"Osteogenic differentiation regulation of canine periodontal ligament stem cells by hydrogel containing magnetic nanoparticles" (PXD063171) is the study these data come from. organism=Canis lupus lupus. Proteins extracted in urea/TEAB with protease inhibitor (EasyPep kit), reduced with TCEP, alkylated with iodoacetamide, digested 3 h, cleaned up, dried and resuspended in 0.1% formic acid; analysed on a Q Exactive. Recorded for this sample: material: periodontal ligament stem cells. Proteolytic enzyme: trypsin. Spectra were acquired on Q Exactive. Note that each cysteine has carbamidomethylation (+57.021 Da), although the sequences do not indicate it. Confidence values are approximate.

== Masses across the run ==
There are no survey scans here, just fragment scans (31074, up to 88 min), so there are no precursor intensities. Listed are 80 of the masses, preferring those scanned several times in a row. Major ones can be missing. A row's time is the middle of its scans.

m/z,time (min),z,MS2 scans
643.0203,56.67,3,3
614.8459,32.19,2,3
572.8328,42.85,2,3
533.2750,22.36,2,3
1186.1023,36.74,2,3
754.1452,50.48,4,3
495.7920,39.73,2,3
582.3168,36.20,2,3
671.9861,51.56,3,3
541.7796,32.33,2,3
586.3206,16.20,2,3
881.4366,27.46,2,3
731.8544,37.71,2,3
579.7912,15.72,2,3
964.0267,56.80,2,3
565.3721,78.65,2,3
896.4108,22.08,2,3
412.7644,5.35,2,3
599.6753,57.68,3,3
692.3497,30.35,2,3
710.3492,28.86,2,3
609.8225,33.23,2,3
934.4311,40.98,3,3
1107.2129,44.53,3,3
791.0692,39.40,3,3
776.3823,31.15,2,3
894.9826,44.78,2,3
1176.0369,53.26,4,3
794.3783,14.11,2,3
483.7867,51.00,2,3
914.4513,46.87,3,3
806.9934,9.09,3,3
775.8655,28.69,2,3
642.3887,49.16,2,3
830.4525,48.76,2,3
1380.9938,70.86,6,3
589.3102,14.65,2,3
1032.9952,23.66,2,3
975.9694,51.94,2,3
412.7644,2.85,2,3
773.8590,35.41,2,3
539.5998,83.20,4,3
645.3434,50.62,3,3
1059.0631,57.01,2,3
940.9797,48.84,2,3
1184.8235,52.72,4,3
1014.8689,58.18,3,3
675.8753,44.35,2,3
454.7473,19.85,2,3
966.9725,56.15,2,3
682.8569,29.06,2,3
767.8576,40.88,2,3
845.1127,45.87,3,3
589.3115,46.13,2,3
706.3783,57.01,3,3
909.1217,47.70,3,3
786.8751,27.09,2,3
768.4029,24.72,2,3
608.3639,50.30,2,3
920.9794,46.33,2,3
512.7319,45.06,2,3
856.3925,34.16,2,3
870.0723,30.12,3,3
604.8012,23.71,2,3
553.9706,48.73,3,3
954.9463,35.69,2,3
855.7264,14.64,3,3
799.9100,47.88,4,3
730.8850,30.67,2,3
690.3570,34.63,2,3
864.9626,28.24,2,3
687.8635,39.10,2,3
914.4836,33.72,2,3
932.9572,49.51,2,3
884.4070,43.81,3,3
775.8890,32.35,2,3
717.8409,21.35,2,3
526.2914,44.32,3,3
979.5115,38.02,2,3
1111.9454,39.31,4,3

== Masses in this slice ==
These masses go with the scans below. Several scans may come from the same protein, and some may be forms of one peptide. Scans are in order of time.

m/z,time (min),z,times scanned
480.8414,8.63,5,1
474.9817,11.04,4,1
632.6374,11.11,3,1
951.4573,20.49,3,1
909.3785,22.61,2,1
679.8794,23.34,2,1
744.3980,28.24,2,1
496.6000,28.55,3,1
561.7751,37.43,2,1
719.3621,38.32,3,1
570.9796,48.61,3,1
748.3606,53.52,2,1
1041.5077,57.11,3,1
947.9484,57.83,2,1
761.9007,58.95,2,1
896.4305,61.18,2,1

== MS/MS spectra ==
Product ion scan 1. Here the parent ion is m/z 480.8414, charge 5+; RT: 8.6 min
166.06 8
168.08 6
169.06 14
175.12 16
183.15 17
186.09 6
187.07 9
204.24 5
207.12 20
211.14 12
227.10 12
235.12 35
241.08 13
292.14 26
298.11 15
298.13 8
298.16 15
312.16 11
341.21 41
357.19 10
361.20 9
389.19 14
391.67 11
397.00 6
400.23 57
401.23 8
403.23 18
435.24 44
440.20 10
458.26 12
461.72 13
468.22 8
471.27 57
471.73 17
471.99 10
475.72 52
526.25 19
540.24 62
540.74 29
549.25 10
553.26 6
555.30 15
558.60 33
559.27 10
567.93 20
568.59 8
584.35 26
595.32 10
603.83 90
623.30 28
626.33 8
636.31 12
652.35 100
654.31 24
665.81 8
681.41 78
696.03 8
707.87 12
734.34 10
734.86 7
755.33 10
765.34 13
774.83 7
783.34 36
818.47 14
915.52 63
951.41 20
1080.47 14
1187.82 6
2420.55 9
Best match: QGEEAREPAEPPGHPHPLAPQR
Match probability: 99%
Protein: A disintegrin and metalloproteinase with thrombospondin motifs 5 (ADAMTS5, A0A8P0SDL0)
Annotated peaks: [(168.08, "b2-H2O+"), (169.06, "b2-NH3+"), (175.12, "y1+"), (183.15, "int(PL-CO)"), (186.09, "b2+"), (187.07, "int(GE)"), (207.12, "int(HP-CO)"), (211.14, "int(PL)"), (227.10, "int(EP)"), (235.12, "int(HP)"), (292.14, "int(PGH)"), (298.11, "b3-NH3+"), (341.21, "y6++"), (357.19, "int(EAR)"), (389.19, "int(PPGH)"), (391.67, "b7-H2O++"), (400.23, "y3+"), (401.23, "y7-NH3++"), (435.24, "y12+++"), (440.20, "b8-H2O++"), (458.26, "y8++"), (471.27, "y4+"), (475.72, "b9-H2O++"), (526.25, "int(PGHPH)"), (540.24, "b10-H2O++"), (540.74, "b10-NH3++"), (549.25, "b10++"), (555.30, "y10++"), (584.35, "y5+"), (595.32, "y11-NH3++"), (603.83, "y11++"), (623.30, "int(PPGHPH)"), (652.35, "y12++"), (665.81, "b13-H2O++"), (681.41, "y6+"), (696.03, "y19+++"), (707.87, "y13-H2O++"), (734.34, "b14-H2O++"), (783.34, "b7-NH3+"), (818.47, "y7+"), (915.52, "y8+"), (951.41, "b9-NH3+"), (1080.47, "b10-NH3+")]

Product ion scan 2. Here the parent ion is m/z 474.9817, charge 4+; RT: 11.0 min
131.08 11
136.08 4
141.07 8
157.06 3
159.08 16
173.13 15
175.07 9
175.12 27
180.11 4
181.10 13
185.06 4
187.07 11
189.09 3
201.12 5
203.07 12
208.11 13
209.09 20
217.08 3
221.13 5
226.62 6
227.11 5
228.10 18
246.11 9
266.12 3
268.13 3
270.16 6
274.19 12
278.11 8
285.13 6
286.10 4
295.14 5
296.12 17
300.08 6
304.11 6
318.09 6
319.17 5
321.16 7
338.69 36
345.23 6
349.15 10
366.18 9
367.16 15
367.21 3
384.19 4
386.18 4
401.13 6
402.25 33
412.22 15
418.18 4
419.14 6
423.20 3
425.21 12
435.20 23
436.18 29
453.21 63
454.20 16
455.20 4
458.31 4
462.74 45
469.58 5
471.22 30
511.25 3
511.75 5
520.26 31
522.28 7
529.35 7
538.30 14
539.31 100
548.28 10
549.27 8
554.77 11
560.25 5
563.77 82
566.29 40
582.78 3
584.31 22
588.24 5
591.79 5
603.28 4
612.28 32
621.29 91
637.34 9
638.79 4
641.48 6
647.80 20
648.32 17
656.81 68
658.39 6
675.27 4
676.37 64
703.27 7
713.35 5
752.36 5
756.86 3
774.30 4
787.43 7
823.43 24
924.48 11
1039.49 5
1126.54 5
Best match: QPSASLADSDTFHHQVR at M+1
Match probability: 99%
Protein: Emerin (EMD, A0A8P0NRG2)
Annotated peaks: [(131.08, "int(SA-CO)"), (141.07, "int(SA-H2O)"), (159.08, "int(SA)"), (173.13, "int(SL-CO)"), (175.07, "int(DS-CO)"), (175.12, "y1+"), (185.06, "int(DS-H2O)"), (187.07, "int(AD)"), (189.09, "int(DT-CO)"), (201.12, "int(SL)"), (203.07, "int(DS)"), (208.11, "b2-H2O+"), (209.09, "b2-NH3+"), (217.08, "int(DT)"), (228.10, "int(SAS-H2O)"), (246.11, "int(SAS)"), (266.12, "int(HQ)"), (270.16, "y4++"), (274.19, "y2+"), (285.13, "int(FH)"), (286.10, "int(SDT-H2O)"), (295.14, "b3-H2O+"), (296.12, "b3-NH3+"), (300.08, "int(DSD-H2O)"), (304.11, "int(SDT)"), (318.09, "int(DSD)"), (338.69, "y5++"), (366.18, "b4-H2O+"), (367.16, "b4-NH3+"), (384.19, "b4+"), (386.18, "int(TFH)"), (402.25, "y3+"), (412.22, "y6++"), (419.14, "int(DSDT)"), (453.21, "b5-H2O+"), (462.74, "y7++"), (471.22, "b5+"), (511.25, "y8-H2O++"), (511.75, "y8-NH3++"), (520.26, "y8++"), (522.28, "y4-NH3+"), (539.31, "y4+"), (554.77, "y9-H2O++"), (563.77, "y9++"), (566.29, "b6-H2O+"), (584.31, "b6+"), (612.28, "y10-H2O++"), (621.29, "y10++"), (637.34, "b7-H2O+"), (647.80, "y11-H2O++"), (656.81, "y11++"), (676.37, "y5+"), (713.35, "y12++"), (752.36, "b8-H2O+"), (756.86, "y13++"), (823.43, "y6+"), (924.48, "y7+"), (1126.54, "y9+")]

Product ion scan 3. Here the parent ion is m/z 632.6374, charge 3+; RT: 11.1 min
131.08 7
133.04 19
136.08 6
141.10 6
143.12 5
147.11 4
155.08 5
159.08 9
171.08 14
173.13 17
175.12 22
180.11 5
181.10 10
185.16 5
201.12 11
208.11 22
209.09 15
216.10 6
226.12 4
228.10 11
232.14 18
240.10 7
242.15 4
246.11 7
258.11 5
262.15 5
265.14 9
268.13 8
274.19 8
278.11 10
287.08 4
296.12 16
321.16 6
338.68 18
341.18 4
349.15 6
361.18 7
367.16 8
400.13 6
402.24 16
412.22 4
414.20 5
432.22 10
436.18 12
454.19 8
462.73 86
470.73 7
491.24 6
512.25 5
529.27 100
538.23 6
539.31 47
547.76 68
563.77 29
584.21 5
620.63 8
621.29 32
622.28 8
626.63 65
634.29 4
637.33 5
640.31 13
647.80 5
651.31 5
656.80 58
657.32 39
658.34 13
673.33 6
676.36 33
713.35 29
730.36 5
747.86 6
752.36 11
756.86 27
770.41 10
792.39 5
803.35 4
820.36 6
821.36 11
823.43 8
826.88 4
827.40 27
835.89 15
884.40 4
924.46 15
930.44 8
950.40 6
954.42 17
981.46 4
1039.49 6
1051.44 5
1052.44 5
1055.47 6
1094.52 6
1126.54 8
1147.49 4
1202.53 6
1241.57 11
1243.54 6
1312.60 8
Best match: QPSASLADSDTFHHQVR
Match probability: 99%
Protein: Emerin (EMD, A0A8P0NRG2)
Annotated peaks: [(131.08, "int(SA-CO)"), (159.08, "int(SA)"), (173.13, "int(SL-CO)"), (175.12, "y1+"), (201.12, "int(SL)"), (208.11, "b2-H2O+"), (209.09, "b2-NH3+"), (226.12, "b2+"), (228.10, "int(SAS-H2O)"), (246.11, "int(SAS)"), (274.19, "y2+"), (296.12, "b3-NH3+"), (338.68, "y5++"), (367.16, "b4-NH3+"), (402.24, "y3+"), (412.22, "y6++"), (454.19, "b5-NH3+"), (539.31, "y4+"), (563.77, "y9++"), (621.29, "y10++"), (626.63, "precursor-H2O+++"), (637.33, "b7-H2O+"), (647.80, "y11-H2O++"), (656.80, "y11++"), (676.36, "y5+"), (713.35, "y12++"), (747.86, "y13-H2O++"), (752.36, "b8-H2O+"), (756.86, "y13++"), (792.39, "y14++"), (803.35, "b15-NH3++"), (823.43, "y6+"), (826.88, "y15-H2O++"), (835.89, "y15++"), (954.42, "b10-H2O+"), (1039.49, "y8+"), (1055.47, "b11-H2O+"), (1126.54, "y9+"), (1202.53, "b12-H2O+"), (1241.57, "y10+"), (1312.60, "y11+")]
Likely also present: EQCTTGAGCCLQPAEGR (3+), giving y2+ 232.14, b2+ 258.11, y3+ 361.18, y4+ 432.22, y5+ 529.27, y7+ 770.41, y8+ 930.44, y10+ 1147.49

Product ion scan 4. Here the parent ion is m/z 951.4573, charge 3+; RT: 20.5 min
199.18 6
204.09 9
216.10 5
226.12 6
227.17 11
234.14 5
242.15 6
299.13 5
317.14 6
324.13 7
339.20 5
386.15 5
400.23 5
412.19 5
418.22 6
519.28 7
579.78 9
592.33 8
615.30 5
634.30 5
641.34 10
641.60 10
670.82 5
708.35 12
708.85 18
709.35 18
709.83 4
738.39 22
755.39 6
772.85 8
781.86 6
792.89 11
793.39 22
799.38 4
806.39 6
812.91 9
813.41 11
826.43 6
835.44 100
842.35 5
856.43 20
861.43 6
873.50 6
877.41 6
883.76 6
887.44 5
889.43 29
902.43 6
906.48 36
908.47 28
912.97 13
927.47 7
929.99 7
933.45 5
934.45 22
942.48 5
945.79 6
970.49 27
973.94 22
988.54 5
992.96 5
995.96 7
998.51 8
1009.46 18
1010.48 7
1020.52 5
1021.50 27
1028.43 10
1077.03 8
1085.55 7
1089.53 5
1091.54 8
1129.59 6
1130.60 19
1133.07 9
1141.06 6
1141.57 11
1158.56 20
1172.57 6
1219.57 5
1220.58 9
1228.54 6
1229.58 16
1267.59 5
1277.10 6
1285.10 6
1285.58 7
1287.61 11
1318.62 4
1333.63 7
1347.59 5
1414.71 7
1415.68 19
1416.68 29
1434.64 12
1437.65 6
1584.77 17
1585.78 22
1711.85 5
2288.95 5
Best match: WPQCQNVDISGPLQAHDAPPPGSPQR
Match probability: 99%
Protein: ADAM metallopeptidase domain 12 (ADAM12, A0A8P0SVE1)
Annotated peaks: [(226.12, "int(PQ)"), (242.15, "int(LQ)"), (324.13, "int(AHD)"), (339.20, "int(PLQ)"), (386.15, "int(PQC)"), (400.23, "y3+"), (412.19, "b3+"), (418.22, "y8++"), (579.78, "y11++"), (615.30, "y12++"), (641.34, "y6+"), (670.82, "y13-NH3++"), (738.39, "y7+"), (812.91, "y16++"), (813.41, "y16++ isotope"), (835.44, "y8+"), (856.43, "y17++"), (889.43, "y25+++"), (906.48, "y9+"), (912.97, "y18++"), (945.79, "precursor-NH3+++"), (970.49, "y19++"), (973.94, "b17++"), (1009.46, "b18++"), (1021.50, "y10+"), (1028.43, "b8+"), (1077.03, "y21++"), (1141.06, "y22++"), (1141.57, "y22++ isotope"), (1158.56, "y11+"), (1228.54, "b10+"), (1229.58, "y12+"), (1285.10, "y24++"), (1285.58, "b11+"), (1333.63, "y25++"), (1711.85, "y17+")]

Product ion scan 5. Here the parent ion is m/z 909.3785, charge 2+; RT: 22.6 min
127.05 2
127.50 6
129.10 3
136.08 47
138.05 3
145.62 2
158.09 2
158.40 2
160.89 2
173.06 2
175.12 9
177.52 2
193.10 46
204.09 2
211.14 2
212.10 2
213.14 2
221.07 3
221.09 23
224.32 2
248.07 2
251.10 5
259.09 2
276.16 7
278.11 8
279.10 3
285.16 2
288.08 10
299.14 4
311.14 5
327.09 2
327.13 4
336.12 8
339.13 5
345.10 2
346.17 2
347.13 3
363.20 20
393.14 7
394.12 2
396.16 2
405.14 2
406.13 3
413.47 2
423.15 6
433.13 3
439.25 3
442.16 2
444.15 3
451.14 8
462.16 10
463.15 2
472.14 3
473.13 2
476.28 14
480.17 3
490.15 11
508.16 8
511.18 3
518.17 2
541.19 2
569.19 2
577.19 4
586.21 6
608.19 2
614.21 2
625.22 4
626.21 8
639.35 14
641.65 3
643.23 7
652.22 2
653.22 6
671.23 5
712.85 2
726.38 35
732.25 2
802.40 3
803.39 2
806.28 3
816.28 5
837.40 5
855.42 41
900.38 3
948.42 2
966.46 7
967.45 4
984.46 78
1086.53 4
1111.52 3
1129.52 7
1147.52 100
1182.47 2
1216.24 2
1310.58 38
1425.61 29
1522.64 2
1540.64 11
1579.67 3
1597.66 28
Best match: GYGDDYYEESYLSTR
Match probability: 99%
Protein: Emerin (EMD, A0A8P0NRG2)
Annotated peaks: [(136.08, "imm. Y"), (158.09, "y1-NH3+"), (173.06, "int(GD)"), (175.12, "y1+"), (193.10, "a2+"), (221.09, "b2+"), (251.10, "int(SY)"), (259.09, "int(EE)"), (276.16, "y2+"), (278.11, "b3+"), (279.10, "int(DY)"), (288.08, "int(GDD)"), (299.14, "int(YY-CO)"), (327.13, "int(YY)"), (336.12, "int(YGD)"), (346.17, "y3-NH3+"), (363.20, "y3+"), (393.14, "b4+"), (394.12, "int(DDY)"), (442.16, "int(DYY)"), (451.14, "int(YGDD)"), (476.28, "y4+"), (480.17, "a5+"), (490.15, "b5-H2O+"), (508.16, "b5+"), (639.35, "y5+"), (643.23, "a6+"), (653.22, "b6-H2O+"), (671.23, "b6+"), (726.38, "y6+"), (816.28, "b7-H2O+"), (837.40, "y7-H2O+"), (855.42, "y7+"), (984.46, "y8+"), (1129.52, "y9-H2O+"), (1147.52, "y9+"), (1310.58, "y10+"), (1425.61, "y11+"), (1522.64, "y12-H2O+"), (1540.64, "y12+"), (1597.66, "y13+")]

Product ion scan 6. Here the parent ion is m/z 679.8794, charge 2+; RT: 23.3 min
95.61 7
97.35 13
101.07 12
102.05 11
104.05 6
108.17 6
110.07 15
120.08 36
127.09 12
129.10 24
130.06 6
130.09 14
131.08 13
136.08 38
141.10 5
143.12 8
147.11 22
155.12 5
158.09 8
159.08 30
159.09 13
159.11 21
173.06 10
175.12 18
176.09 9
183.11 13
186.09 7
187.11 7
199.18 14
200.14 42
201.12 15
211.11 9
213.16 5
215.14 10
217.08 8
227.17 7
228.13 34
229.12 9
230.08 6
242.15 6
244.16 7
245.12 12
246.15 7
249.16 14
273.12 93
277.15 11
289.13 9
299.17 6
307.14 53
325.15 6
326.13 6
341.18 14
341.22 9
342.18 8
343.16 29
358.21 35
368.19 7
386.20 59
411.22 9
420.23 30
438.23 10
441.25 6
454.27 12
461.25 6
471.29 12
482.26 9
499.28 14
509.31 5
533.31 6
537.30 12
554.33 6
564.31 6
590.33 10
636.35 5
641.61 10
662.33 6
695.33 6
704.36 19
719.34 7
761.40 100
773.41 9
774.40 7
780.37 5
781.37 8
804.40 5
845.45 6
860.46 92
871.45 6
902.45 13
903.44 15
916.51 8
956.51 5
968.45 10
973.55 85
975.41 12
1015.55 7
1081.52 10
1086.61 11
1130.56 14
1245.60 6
Best match: SANILVGNGLICK
Match probability: 99%
Protein: Tyrosine-protein kinase (FYN, A0A8C0S435)
Annotated peaks: [(129.10, "y1-H2O+"), (130.09, "y1-NH3+"), (131.08, "a2+"), (147.11, "y1+"), (158.09, "int(AN-CO)"), (159.08, "b2+"), (186.09, "int(AN)"), (199.18, "int(IL-CO)"), (200.14, "int(NI-CO)"), (213.16, "int(LV)"), (227.17, "int(IL)"), (228.13, "int(NI)"), (245.12, "a3+"), (273.12, "b3+"), (289.13, "y2-H2O+"), (299.17, "int(ANI)"), (307.14, "y2+"), (341.22, "int(NIL)"), (342.18, "int(GNGL)"), (358.21, "a4+"), (368.19, "b4-H2O+"), (386.20, "b4+"), (420.23, "y3+"), (471.29, "a5+"), (482.26, "b5-NH3+"), (499.28, "b5+"), (533.31, "y4+"), (590.33, "y5+"), (761.40, "y7+"), (860.46, "y8+"), (956.51, "y9-NH3+"), (973.55, "y9+")]

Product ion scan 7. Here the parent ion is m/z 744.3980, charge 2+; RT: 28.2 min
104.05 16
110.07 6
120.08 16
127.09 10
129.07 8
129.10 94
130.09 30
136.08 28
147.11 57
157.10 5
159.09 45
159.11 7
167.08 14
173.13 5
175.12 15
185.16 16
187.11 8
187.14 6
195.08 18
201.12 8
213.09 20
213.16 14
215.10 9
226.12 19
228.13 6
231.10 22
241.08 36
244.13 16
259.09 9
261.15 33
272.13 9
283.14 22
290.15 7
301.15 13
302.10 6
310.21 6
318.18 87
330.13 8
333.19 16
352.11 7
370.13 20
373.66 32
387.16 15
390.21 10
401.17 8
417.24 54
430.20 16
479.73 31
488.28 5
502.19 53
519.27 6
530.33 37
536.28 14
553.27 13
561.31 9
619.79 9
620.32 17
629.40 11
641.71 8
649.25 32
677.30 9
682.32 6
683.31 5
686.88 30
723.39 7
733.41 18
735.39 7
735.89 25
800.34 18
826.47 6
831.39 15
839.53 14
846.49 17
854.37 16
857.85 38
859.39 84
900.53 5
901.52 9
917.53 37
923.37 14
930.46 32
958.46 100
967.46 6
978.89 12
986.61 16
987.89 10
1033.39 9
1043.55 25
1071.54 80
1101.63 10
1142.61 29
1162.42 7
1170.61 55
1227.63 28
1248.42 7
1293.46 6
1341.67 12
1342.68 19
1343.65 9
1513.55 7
Best match: DRDDFPIVLVGNK
Match probability: 99%
Protein: RAS related (RRAS, A0A8C0SVX7)
Annotated peaks: [(120.08, "imm. F"), (129.10, "y1-H2O+"), (130.09, "y1-NH3+"), (147.11, "y1+"), (157.10, "int(VG)"), (185.16, "int(IV-CO)"), (213.16, "int(IV)"), (244.13, "y2-NH3+"), (261.15, "y2+"), (272.13, "b2+"), (301.15, "y3-NH3+"), (310.21, "int(PIV)"), (318.18, "y3+"), (373.66, "b6++"), (387.16, "b3+"), (417.24, "y4+"), (430.20, "b7++"), (479.73, "b8++"), (502.19, "b4+"), (530.33, "y5+"), (536.28, "b9++"), (629.40, "y6+"), (649.25, "b5+"), (686.88, "y12++"), (735.39, "precursor-H2O++"), (735.89, "precursor-NH3++"), (831.39, "a7+"), (839.53, "y8+"), (859.39, "b7+"), (930.46, "a8+"), (958.46, "b8+"), (986.61, "y9+"), (1043.55, "a9+"), (1071.54, "b9+"), (1101.63, "y10+"), (1142.61, "a10+"), (1170.61, "b10+"), (1227.63, "b11+"), (1341.67, "b12+"), (1342.68, "b12+ isotope")]

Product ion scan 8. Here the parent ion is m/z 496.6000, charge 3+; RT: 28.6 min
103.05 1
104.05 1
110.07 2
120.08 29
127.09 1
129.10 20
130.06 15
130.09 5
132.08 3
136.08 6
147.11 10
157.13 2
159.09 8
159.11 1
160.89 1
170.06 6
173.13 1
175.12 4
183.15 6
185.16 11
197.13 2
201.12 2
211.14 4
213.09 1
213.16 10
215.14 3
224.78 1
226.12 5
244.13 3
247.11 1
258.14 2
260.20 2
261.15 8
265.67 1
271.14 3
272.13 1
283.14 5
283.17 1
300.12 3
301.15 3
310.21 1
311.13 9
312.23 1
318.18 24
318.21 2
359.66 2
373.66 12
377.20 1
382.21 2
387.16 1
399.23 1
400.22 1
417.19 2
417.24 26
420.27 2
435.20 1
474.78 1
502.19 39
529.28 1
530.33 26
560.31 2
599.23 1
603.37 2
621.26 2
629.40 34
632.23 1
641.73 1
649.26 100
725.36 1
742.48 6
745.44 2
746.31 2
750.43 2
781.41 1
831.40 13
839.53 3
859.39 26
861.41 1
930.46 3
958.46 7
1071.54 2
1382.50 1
Same neutral mass as scan 7, at another charge and at about the same time. The peaks in common include that scan's b9+, y1+, y2+, y3+, y4+, y5+, y6+ and y8+.
Best match: DRDDFPIVLVGNK
Match probability: 99%
Protein: RAS related (RRAS, A0A8C0SVX7)
Annotated peaks: [(120.08, "imm. F"), (129.10, "y1-H2O+"), (130.09, "y1-NH3+"), (147.11, "y1+"), (183.15, "int(PI-CO)"), (185.16, "int(IV-CO)"), (211.14, "int(PI)"), (213.16, "int(IV)"), (244.13, "y2-NH3+"), (261.15, "y2+"), (265.67, "y5++"), (271.14, "int(VGN)"), (272.13, "b2+"), (301.15, "y3-NH3+"), (310.21, "int(PIV)"), (312.23, "int(VLV)"), (318.18, "y3+"), (373.66, "b6++"), (387.16, "b3+"), (400.22, "y4-NH3+"), (417.24, "y4+"), (420.27, "y8++"), (502.19, "b4+"), (530.33, "y5+"), (621.26, "a5+"), (629.40, "y6+"), (632.23, "b5-NH3+"), (649.26, "b5+"), (742.48, "y7+"), (746.31, "b6+"), (831.40, "a7+"), (839.53, "y8+"), (859.39, "b7+"), (930.46, "a8+"), (958.46, "b8+"), (1071.54, "b9+")]

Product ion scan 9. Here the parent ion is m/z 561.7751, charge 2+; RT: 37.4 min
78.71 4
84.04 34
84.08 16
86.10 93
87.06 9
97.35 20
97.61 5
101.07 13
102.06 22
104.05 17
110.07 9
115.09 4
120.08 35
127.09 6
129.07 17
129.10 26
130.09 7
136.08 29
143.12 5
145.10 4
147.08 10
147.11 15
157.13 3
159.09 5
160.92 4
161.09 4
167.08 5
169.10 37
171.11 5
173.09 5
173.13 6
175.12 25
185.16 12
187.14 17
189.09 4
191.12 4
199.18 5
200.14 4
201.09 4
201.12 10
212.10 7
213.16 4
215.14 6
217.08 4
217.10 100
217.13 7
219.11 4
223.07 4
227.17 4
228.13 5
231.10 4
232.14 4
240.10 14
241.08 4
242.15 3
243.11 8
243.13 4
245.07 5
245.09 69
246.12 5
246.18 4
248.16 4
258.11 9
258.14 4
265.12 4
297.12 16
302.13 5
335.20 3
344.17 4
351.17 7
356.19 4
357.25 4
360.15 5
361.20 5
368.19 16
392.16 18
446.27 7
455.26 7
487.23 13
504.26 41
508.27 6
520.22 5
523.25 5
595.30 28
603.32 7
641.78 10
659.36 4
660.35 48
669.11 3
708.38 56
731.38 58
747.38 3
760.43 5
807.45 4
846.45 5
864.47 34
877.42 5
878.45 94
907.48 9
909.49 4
Best match: [+26.0157]-SMFAGVPTMR
Match probability: 80%
Protein: Surfeit locus protein 4 (SURF4, A0A8P0PG52), if the peptide is right
Annotated peaks: [(104.05, "imm. M"), (120.08, "imm. F"), (175.12, "y1+"), (217.10, "a2+"), (228.13, "int(AGV)"), (245.09, "b2+"), (392.16, "b3+"), (487.23, "y4-NH3+"), (504.26, "y4+"), (520.22, "b5+"), (603.32, "y5+"), (660.35, "y6+"), (731.38, "y7+"), (878.45, "y8+")]

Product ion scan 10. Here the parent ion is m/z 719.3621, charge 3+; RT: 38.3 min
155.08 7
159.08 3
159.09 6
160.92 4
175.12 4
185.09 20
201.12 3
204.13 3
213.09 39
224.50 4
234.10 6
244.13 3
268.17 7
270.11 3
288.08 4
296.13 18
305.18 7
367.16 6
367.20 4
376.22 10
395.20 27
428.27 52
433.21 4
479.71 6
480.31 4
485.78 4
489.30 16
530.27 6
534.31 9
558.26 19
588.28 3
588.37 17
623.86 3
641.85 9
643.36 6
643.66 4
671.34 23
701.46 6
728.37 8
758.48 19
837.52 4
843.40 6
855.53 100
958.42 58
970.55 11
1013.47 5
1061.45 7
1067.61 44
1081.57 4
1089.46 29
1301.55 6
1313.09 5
Best match: GTHVYLGDDMPDPGLVLAGTK
Match probability: 99%
Protein: ADAM metallopeptidase domain 12 (ADAM12, A0A8P0SVE1)
Annotated peaks: [(155.08, "int(PG)"), (159.08, "b2+"), (185.09, "int(PD-CO)"), (213.09, "int(PD)"), (268.17, "int(PGL)"), (270.11, "int(DPG)"), (288.08, "int(GDD)"), (296.13, "b3+"), (305.18, "y3+"), (367.16, "int(PDPG)"), (376.22, "y4+"), (395.20, "b4+"), (428.27, "y9++"), (479.71, "b9++"), (485.78, "y10++"), (489.30, "y5+"), (530.27, "a5+"), (534.31, "y11++"), (558.26, "b5+"), (588.37, "y6+"), (643.36, "a6+"), (671.34, "b6+"), (701.46, "y7+"), (728.37, "b7+"), (758.48, "y8+"), (837.52, "y9-H2O+"), (843.40, "b8+"), (855.53, "y9+"), (958.42, "b9+"), (970.55, "y10+"), (1067.61, "y11+"), (1089.46, "b10+"), (1301.55, "b12+")]

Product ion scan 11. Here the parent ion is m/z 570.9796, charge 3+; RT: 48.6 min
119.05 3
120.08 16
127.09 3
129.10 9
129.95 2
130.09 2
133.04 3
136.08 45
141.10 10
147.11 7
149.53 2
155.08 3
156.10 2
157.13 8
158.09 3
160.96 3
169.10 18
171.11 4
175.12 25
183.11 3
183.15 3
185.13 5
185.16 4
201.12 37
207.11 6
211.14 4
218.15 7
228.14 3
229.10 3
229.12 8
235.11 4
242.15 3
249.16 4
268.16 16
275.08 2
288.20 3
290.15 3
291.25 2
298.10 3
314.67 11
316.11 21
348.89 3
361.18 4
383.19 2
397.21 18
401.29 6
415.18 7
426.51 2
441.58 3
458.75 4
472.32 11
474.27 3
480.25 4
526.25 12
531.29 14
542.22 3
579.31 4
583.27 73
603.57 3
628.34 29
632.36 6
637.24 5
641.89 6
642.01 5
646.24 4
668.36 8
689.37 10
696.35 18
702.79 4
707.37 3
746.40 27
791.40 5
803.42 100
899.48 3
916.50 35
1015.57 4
Best match: unassigned

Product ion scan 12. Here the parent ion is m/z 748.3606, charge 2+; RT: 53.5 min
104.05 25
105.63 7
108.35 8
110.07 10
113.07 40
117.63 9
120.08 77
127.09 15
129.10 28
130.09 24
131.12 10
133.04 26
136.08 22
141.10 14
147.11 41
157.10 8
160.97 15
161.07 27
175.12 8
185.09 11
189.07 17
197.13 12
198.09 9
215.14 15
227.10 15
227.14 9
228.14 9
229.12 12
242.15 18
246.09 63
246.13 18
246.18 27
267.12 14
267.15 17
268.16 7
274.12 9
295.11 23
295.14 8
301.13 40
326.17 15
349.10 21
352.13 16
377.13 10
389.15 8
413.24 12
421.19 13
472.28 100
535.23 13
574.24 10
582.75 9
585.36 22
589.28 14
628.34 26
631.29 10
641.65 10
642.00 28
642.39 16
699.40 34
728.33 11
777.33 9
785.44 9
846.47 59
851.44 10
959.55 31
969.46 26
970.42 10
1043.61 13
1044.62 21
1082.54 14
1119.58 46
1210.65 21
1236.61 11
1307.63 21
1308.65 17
Best match: GMGMCLFNLPEVK
Match probability: 99%
Protein: ADAM metallopeptidase domain 12 (ADAM12, A0A8P0SVE1)
Annotated peaks: [(104.05, "imm. M"), (120.08, "imm. F"), (129.10, "y1-H2O+"), (130.09, "y1-NH3+"), (133.04, "imm. C(cam)"), (147.11, "y1+"), (161.07, "a2+"), (189.07, "b2+"), (227.10, "int(PE)"), (228.14, "int(NL)"), (229.12, "int(EV)"), (246.09, "b3+"), (246.13, "int(CL-CO)"), (246.18, "y2+"), (274.12, "int(CL)"), (326.17, "int(PEV)"), (349.10, "int(GMC)"), (377.13, "b4+"), (421.19, "int(CLF)"), (472.28, "y4+"), (585.36, "y5+"), (699.40, "y6+"), (846.47, "y7+"), (959.55, "y8+"), (1119.58, "y9+"), (1307.63, "y11+")]

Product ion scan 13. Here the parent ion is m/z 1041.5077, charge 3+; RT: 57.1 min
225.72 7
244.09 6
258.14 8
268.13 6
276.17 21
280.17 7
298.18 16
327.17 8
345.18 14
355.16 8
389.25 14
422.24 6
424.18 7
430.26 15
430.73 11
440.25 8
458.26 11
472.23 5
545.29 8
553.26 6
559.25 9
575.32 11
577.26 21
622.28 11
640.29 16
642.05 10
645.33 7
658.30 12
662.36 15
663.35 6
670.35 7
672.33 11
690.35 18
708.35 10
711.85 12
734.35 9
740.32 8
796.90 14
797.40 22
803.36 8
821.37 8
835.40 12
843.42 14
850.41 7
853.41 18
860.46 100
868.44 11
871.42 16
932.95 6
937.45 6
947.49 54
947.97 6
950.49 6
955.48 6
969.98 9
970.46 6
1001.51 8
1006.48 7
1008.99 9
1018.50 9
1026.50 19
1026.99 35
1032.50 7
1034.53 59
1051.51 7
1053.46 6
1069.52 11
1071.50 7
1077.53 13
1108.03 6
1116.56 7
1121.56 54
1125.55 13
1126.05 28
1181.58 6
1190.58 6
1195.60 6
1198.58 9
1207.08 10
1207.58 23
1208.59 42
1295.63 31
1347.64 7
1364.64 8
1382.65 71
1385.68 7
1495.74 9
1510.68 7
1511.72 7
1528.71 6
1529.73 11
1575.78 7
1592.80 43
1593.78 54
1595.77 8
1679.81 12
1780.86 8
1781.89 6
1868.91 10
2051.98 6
Best match: SSLGLSYYPTPSSTSPISSSSSSPTSWLTR at M+2
Match probability: 99%
Protein: Emerin (EMD, A0A8P0NRG2)
Annotated peaks: [(258.14, "int(SLG)"), (276.17, "y2+"), (280.17, "int(SPI-H2O)"), (298.18, "int(SPI)"), (327.17, "b4-H2O+"), (345.18, "b4+"), (389.25, "y3+"), (430.26, "a5+"), (430.73, "y7++"), (440.25, "b5-H2O+"), (458.26, "b5+"), (545.29, "b6+"), (575.32, "y4+"), (645.33, "y5-NH3+"), (662.36, "y5+"), (690.35, "b7-H2O+"), (708.35, "b7+"), (796.90, "y15++"), (797.40, "y15++ isotope"), (843.42, "y7-NH3+"), (853.41, "b8-H2O+"), (860.46, "y7+"), (871.42, "b8+"), (947.49, "y8+"), (1026.50, "y20++"), (1034.53, "y9+"), (1051.51, "b10-H2O+"), (1069.52, "b10+"), (1121.56, "y10+"), (1125.55, "y22++"), (1126.05, "y22++ isotope"), (1190.58, "y11-H2O+"), (1207.08, "y23++"), (1207.58, "y23++ isotope"), (1208.59, "y11+"), (1295.63, "y12+"), (1364.64, "y13-H2O+"), (1382.65, "y13+"), (1495.74, "y14+"), (1528.71, "b15+"), (1575.78, "y15-NH3+"), (1592.80, "y15+"), (1679.81, "y16+"), (1780.86, "y17+"), (2051.98, "y20+")]

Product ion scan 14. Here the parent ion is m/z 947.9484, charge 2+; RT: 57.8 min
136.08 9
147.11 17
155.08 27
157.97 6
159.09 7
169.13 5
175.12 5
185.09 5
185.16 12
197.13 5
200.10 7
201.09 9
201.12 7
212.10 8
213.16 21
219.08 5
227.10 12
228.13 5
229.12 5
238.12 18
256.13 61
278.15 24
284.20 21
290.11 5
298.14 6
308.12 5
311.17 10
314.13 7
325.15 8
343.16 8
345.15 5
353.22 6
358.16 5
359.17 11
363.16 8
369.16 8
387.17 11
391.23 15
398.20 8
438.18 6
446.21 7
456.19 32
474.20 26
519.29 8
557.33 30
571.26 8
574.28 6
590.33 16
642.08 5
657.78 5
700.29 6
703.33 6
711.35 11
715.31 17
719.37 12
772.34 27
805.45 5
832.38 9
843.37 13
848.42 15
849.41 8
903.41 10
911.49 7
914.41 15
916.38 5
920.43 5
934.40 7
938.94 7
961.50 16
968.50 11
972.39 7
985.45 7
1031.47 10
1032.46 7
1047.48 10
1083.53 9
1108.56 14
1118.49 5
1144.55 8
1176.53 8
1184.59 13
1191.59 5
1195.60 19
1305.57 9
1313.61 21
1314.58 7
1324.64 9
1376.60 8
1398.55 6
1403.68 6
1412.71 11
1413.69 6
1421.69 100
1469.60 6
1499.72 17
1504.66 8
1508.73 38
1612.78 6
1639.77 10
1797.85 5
Best match: PGTMSPESFLEEAQIMK
Match probability: 99%
Protein: Tyrosine-protein kinase (FYN, A0A8C0S435)
Annotated peaks: [(147.11, "y1+"), (155.08, "b2+"), (185.09, "int(SP)"), (200.10, "int(AQ)"), (201.09, "int(EA)"), (219.08, "int(MS)"), (227.10, "int(PE)"), (228.13, "a3+"), (238.12, "b3-H2O+"), (256.13, "b3+"), (278.15, "y2+"), (314.13, "int(SPE)"), (359.17, "a4+"), (369.16, "b4-H2O+"), (387.17, "b4+"), (391.23, "y3+"), (446.21, "a5+"), (456.19, "b5-H2O+"), (474.20, "b5+"), (519.29, "y4+"), (571.26, "b6+"), (574.28, "int(PESFL)"), (590.33, "y5+"), (700.29, "b7+"), (703.33, "int(PESFLE)"), (711.35, "y12++"), (719.37, "y6+"), (848.42, "y7+"), (916.38, "b9-H2O+"), (934.40, "b9+"), (938.94, "precursor-H2O++"), (961.50, "y8+"), (1047.48, "b10+"), (1108.56, "y9+"), (1176.53, "b11+"), (1195.60, "y10+"), (1305.57, "b12+"), (1324.64, "y11+"), (1376.60, "b13+"), (1403.68, "y12-H2O+"), (1421.69, "y12+"), (1504.66, "b14+"), (1508.73, "y13+"), (1639.77, "y14+"), (1797.85, "y16+")]

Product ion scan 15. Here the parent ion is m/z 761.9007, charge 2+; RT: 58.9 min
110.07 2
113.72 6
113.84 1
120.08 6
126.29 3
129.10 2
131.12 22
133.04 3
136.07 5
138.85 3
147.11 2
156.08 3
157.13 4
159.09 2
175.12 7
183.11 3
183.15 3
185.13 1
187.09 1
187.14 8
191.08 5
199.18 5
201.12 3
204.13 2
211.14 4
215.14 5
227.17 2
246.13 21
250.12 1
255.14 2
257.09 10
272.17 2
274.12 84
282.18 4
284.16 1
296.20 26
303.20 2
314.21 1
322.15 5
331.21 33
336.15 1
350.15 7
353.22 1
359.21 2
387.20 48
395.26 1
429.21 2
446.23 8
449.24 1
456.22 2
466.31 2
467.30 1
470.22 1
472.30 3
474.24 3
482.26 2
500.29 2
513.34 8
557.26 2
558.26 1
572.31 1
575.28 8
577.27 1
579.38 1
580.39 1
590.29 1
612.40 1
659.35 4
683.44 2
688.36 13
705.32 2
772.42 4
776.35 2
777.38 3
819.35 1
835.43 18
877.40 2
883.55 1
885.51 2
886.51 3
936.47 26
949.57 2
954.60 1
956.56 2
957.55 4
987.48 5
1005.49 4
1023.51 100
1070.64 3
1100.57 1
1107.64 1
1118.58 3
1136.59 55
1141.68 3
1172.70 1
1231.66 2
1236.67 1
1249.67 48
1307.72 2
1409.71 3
Best match: LCLISTFLEDGVR
Match probability: 99%
Protein: Surfeit locus protein 4 (SURF4, A0A8P0PG52)
Annotated peaks: [(120.08, "imm. F"), (133.04, "imm. C(cam)"), (175.12, "y1+"), (183.11, "int(IS-H2O)"), (199.18, "int(LI-CO)"), (201.12, "int(IS)"), (227.17, "int(LI)"), (246.13, "a2+"), (274.12, "b2+"), (296.20, "int(LIS-H2O)"), (314.21, "int(LIS)"), (331.21, "y3+"), (336.15, "int(STF)"), (359.21, "a3+"), (387.20, "b3+"), (429.21, "y4-NH3+"), (446.23, "y4+"), (449.24, "int(ISTF)"), (472.30, "a4+"), (474.24, "int(CLIS)"), (500.29, "b4+"), (557.26, "y5-H2O+"), (575.28, "y5+"), (835.43, "b7+"), (936.47, "y8+"), (1005.49, "y9-H2O+"), (1023.51, "y9+"), (1118.58, "y10-H2O+"), (1136.59, "y10+"), (1231.66, "y11-H2O+"), (1249.67, "y11+"), (1409.71, "y12+")]

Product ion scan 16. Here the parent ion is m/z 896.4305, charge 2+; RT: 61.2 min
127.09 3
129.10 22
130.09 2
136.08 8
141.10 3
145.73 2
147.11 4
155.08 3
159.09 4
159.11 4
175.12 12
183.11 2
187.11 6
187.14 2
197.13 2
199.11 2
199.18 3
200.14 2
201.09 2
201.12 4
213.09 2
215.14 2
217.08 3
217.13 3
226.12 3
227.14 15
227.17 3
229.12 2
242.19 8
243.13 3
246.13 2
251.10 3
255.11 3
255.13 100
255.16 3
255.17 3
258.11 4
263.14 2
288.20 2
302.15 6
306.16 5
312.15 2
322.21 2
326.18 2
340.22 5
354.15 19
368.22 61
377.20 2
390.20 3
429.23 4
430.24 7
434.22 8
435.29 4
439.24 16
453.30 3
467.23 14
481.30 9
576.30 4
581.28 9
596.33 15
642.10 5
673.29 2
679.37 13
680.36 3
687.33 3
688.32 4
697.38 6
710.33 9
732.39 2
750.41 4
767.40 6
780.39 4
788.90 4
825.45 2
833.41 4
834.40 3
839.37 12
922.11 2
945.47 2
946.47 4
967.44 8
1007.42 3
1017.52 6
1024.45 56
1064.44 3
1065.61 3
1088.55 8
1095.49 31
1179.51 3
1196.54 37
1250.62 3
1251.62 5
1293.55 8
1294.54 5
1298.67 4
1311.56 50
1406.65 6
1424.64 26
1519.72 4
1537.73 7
Best match: [+26.0157]-LDILDTAGQEEFGAMR
Match probability: 90%
Protein: RAS related (RRAS, A0A8C0SVX7)
Annotated peaks: [(175.12, "y1+"), (199.18, "int(IL-CO)"), (201.12, "int(DI-CO)"), (217.08, "int(DT)"), (227.14, "a2+"), (227.17, "int(IL)"), (229.12, "int(DI)"), (255.13, "b2+"), (258.11, "int(QE)"), (306.16, "y2+"), (340.22, "a3+"), (368.22, "b3+"), (377.20, "y3+"), (434.22, "y4+"), (453.30, "a4+"), (481.30, "b4+"), (581.28, "y5+"), (596.33, "b5+"), (679.37, "b6-H2O+"), (697.38, "b6+"), (710.33, "y6+"), (750.41, "b7-H2O+"), (839.37, "y7+"), (967.44, "y8+"), (1007.42, "y9-NH3+"), (1024.45, "y9+"), (1095.49, "y10+"), (1179.51, "y11-NH3+"), (1196.54, "y11+"), (1293.55, "y12-H2O+"), (1294.54, "y12-NH3+"), (1311.56, "y12+"), (1424.64, "y13+"), (1519.72, "y14-H2O+"), (1537.73, "y14+")]

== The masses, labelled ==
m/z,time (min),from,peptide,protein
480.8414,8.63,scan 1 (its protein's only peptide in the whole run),QGEEAREPAEPPGHPHPLAPQR,ADAMTS5 (rests on one peptide)
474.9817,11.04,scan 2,QPSASLADSDTFHHQVR at M+1,EMD
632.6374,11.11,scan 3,QPSASLADSDTFHHQVR,EMD
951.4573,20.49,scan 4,WPQCQNVDISGPLQAHDAPPPGSPQR,ADAM12
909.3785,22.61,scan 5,GYGDDYYEESYLSTR,EMD
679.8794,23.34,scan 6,SANILVGNGLICK,FYN
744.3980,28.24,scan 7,DRDDFPIVLVGNK,RRAS
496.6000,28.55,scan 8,DRDDFPIVLVGNK,RRAS
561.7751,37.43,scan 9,[+26.0157]-SMFAGVPTMR (uncertain),"SURF4, if the peptide is right"
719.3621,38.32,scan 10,GTHVYLGDDMPDPGLVLAGTK,ADAM12
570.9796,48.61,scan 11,unlabelled,-
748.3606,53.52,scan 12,GMGMCLFNLPEVK,ADAM12
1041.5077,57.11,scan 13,SSLGLSYYPTPSSTSPISSSSSSPTSWLTR at M+2,EMD
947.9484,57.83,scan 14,PGTMSPESFLEEAQIMK,FYN
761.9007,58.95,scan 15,LCLISTFLEDGVR,SURF4
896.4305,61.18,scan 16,[+26.0157]-LDILDTAGQEEFGAMR,RRAS

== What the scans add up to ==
- Scans 2, 3, 5 and 13: 3 peptides of Emerin (EMD, A0A8P0NRG2). These scans cover residues 91-105, 121-137 and 177-206 of its 261 residues.
- Scans 4, 10 and 12: 3 peptides of ADAM metallopeptidase domain 12 (ADAM12, A0A8P0SVE1). These scans cover residues 540-552, 750-770 and 922-947 of its 1022 residues.
- Scans 6 and 14: 2 peptides of Tyrosine-protein kinase (FYN, A0A8C0S435). These scans cover residues 355-371 and 445-457 of its 589 residues.
- Scans 7, 8 and 16: 2 peptides of RAS related (RRAS, A0A8C0SVX7). These scans cover residues 79-94 and 131-143 of its 218 residues.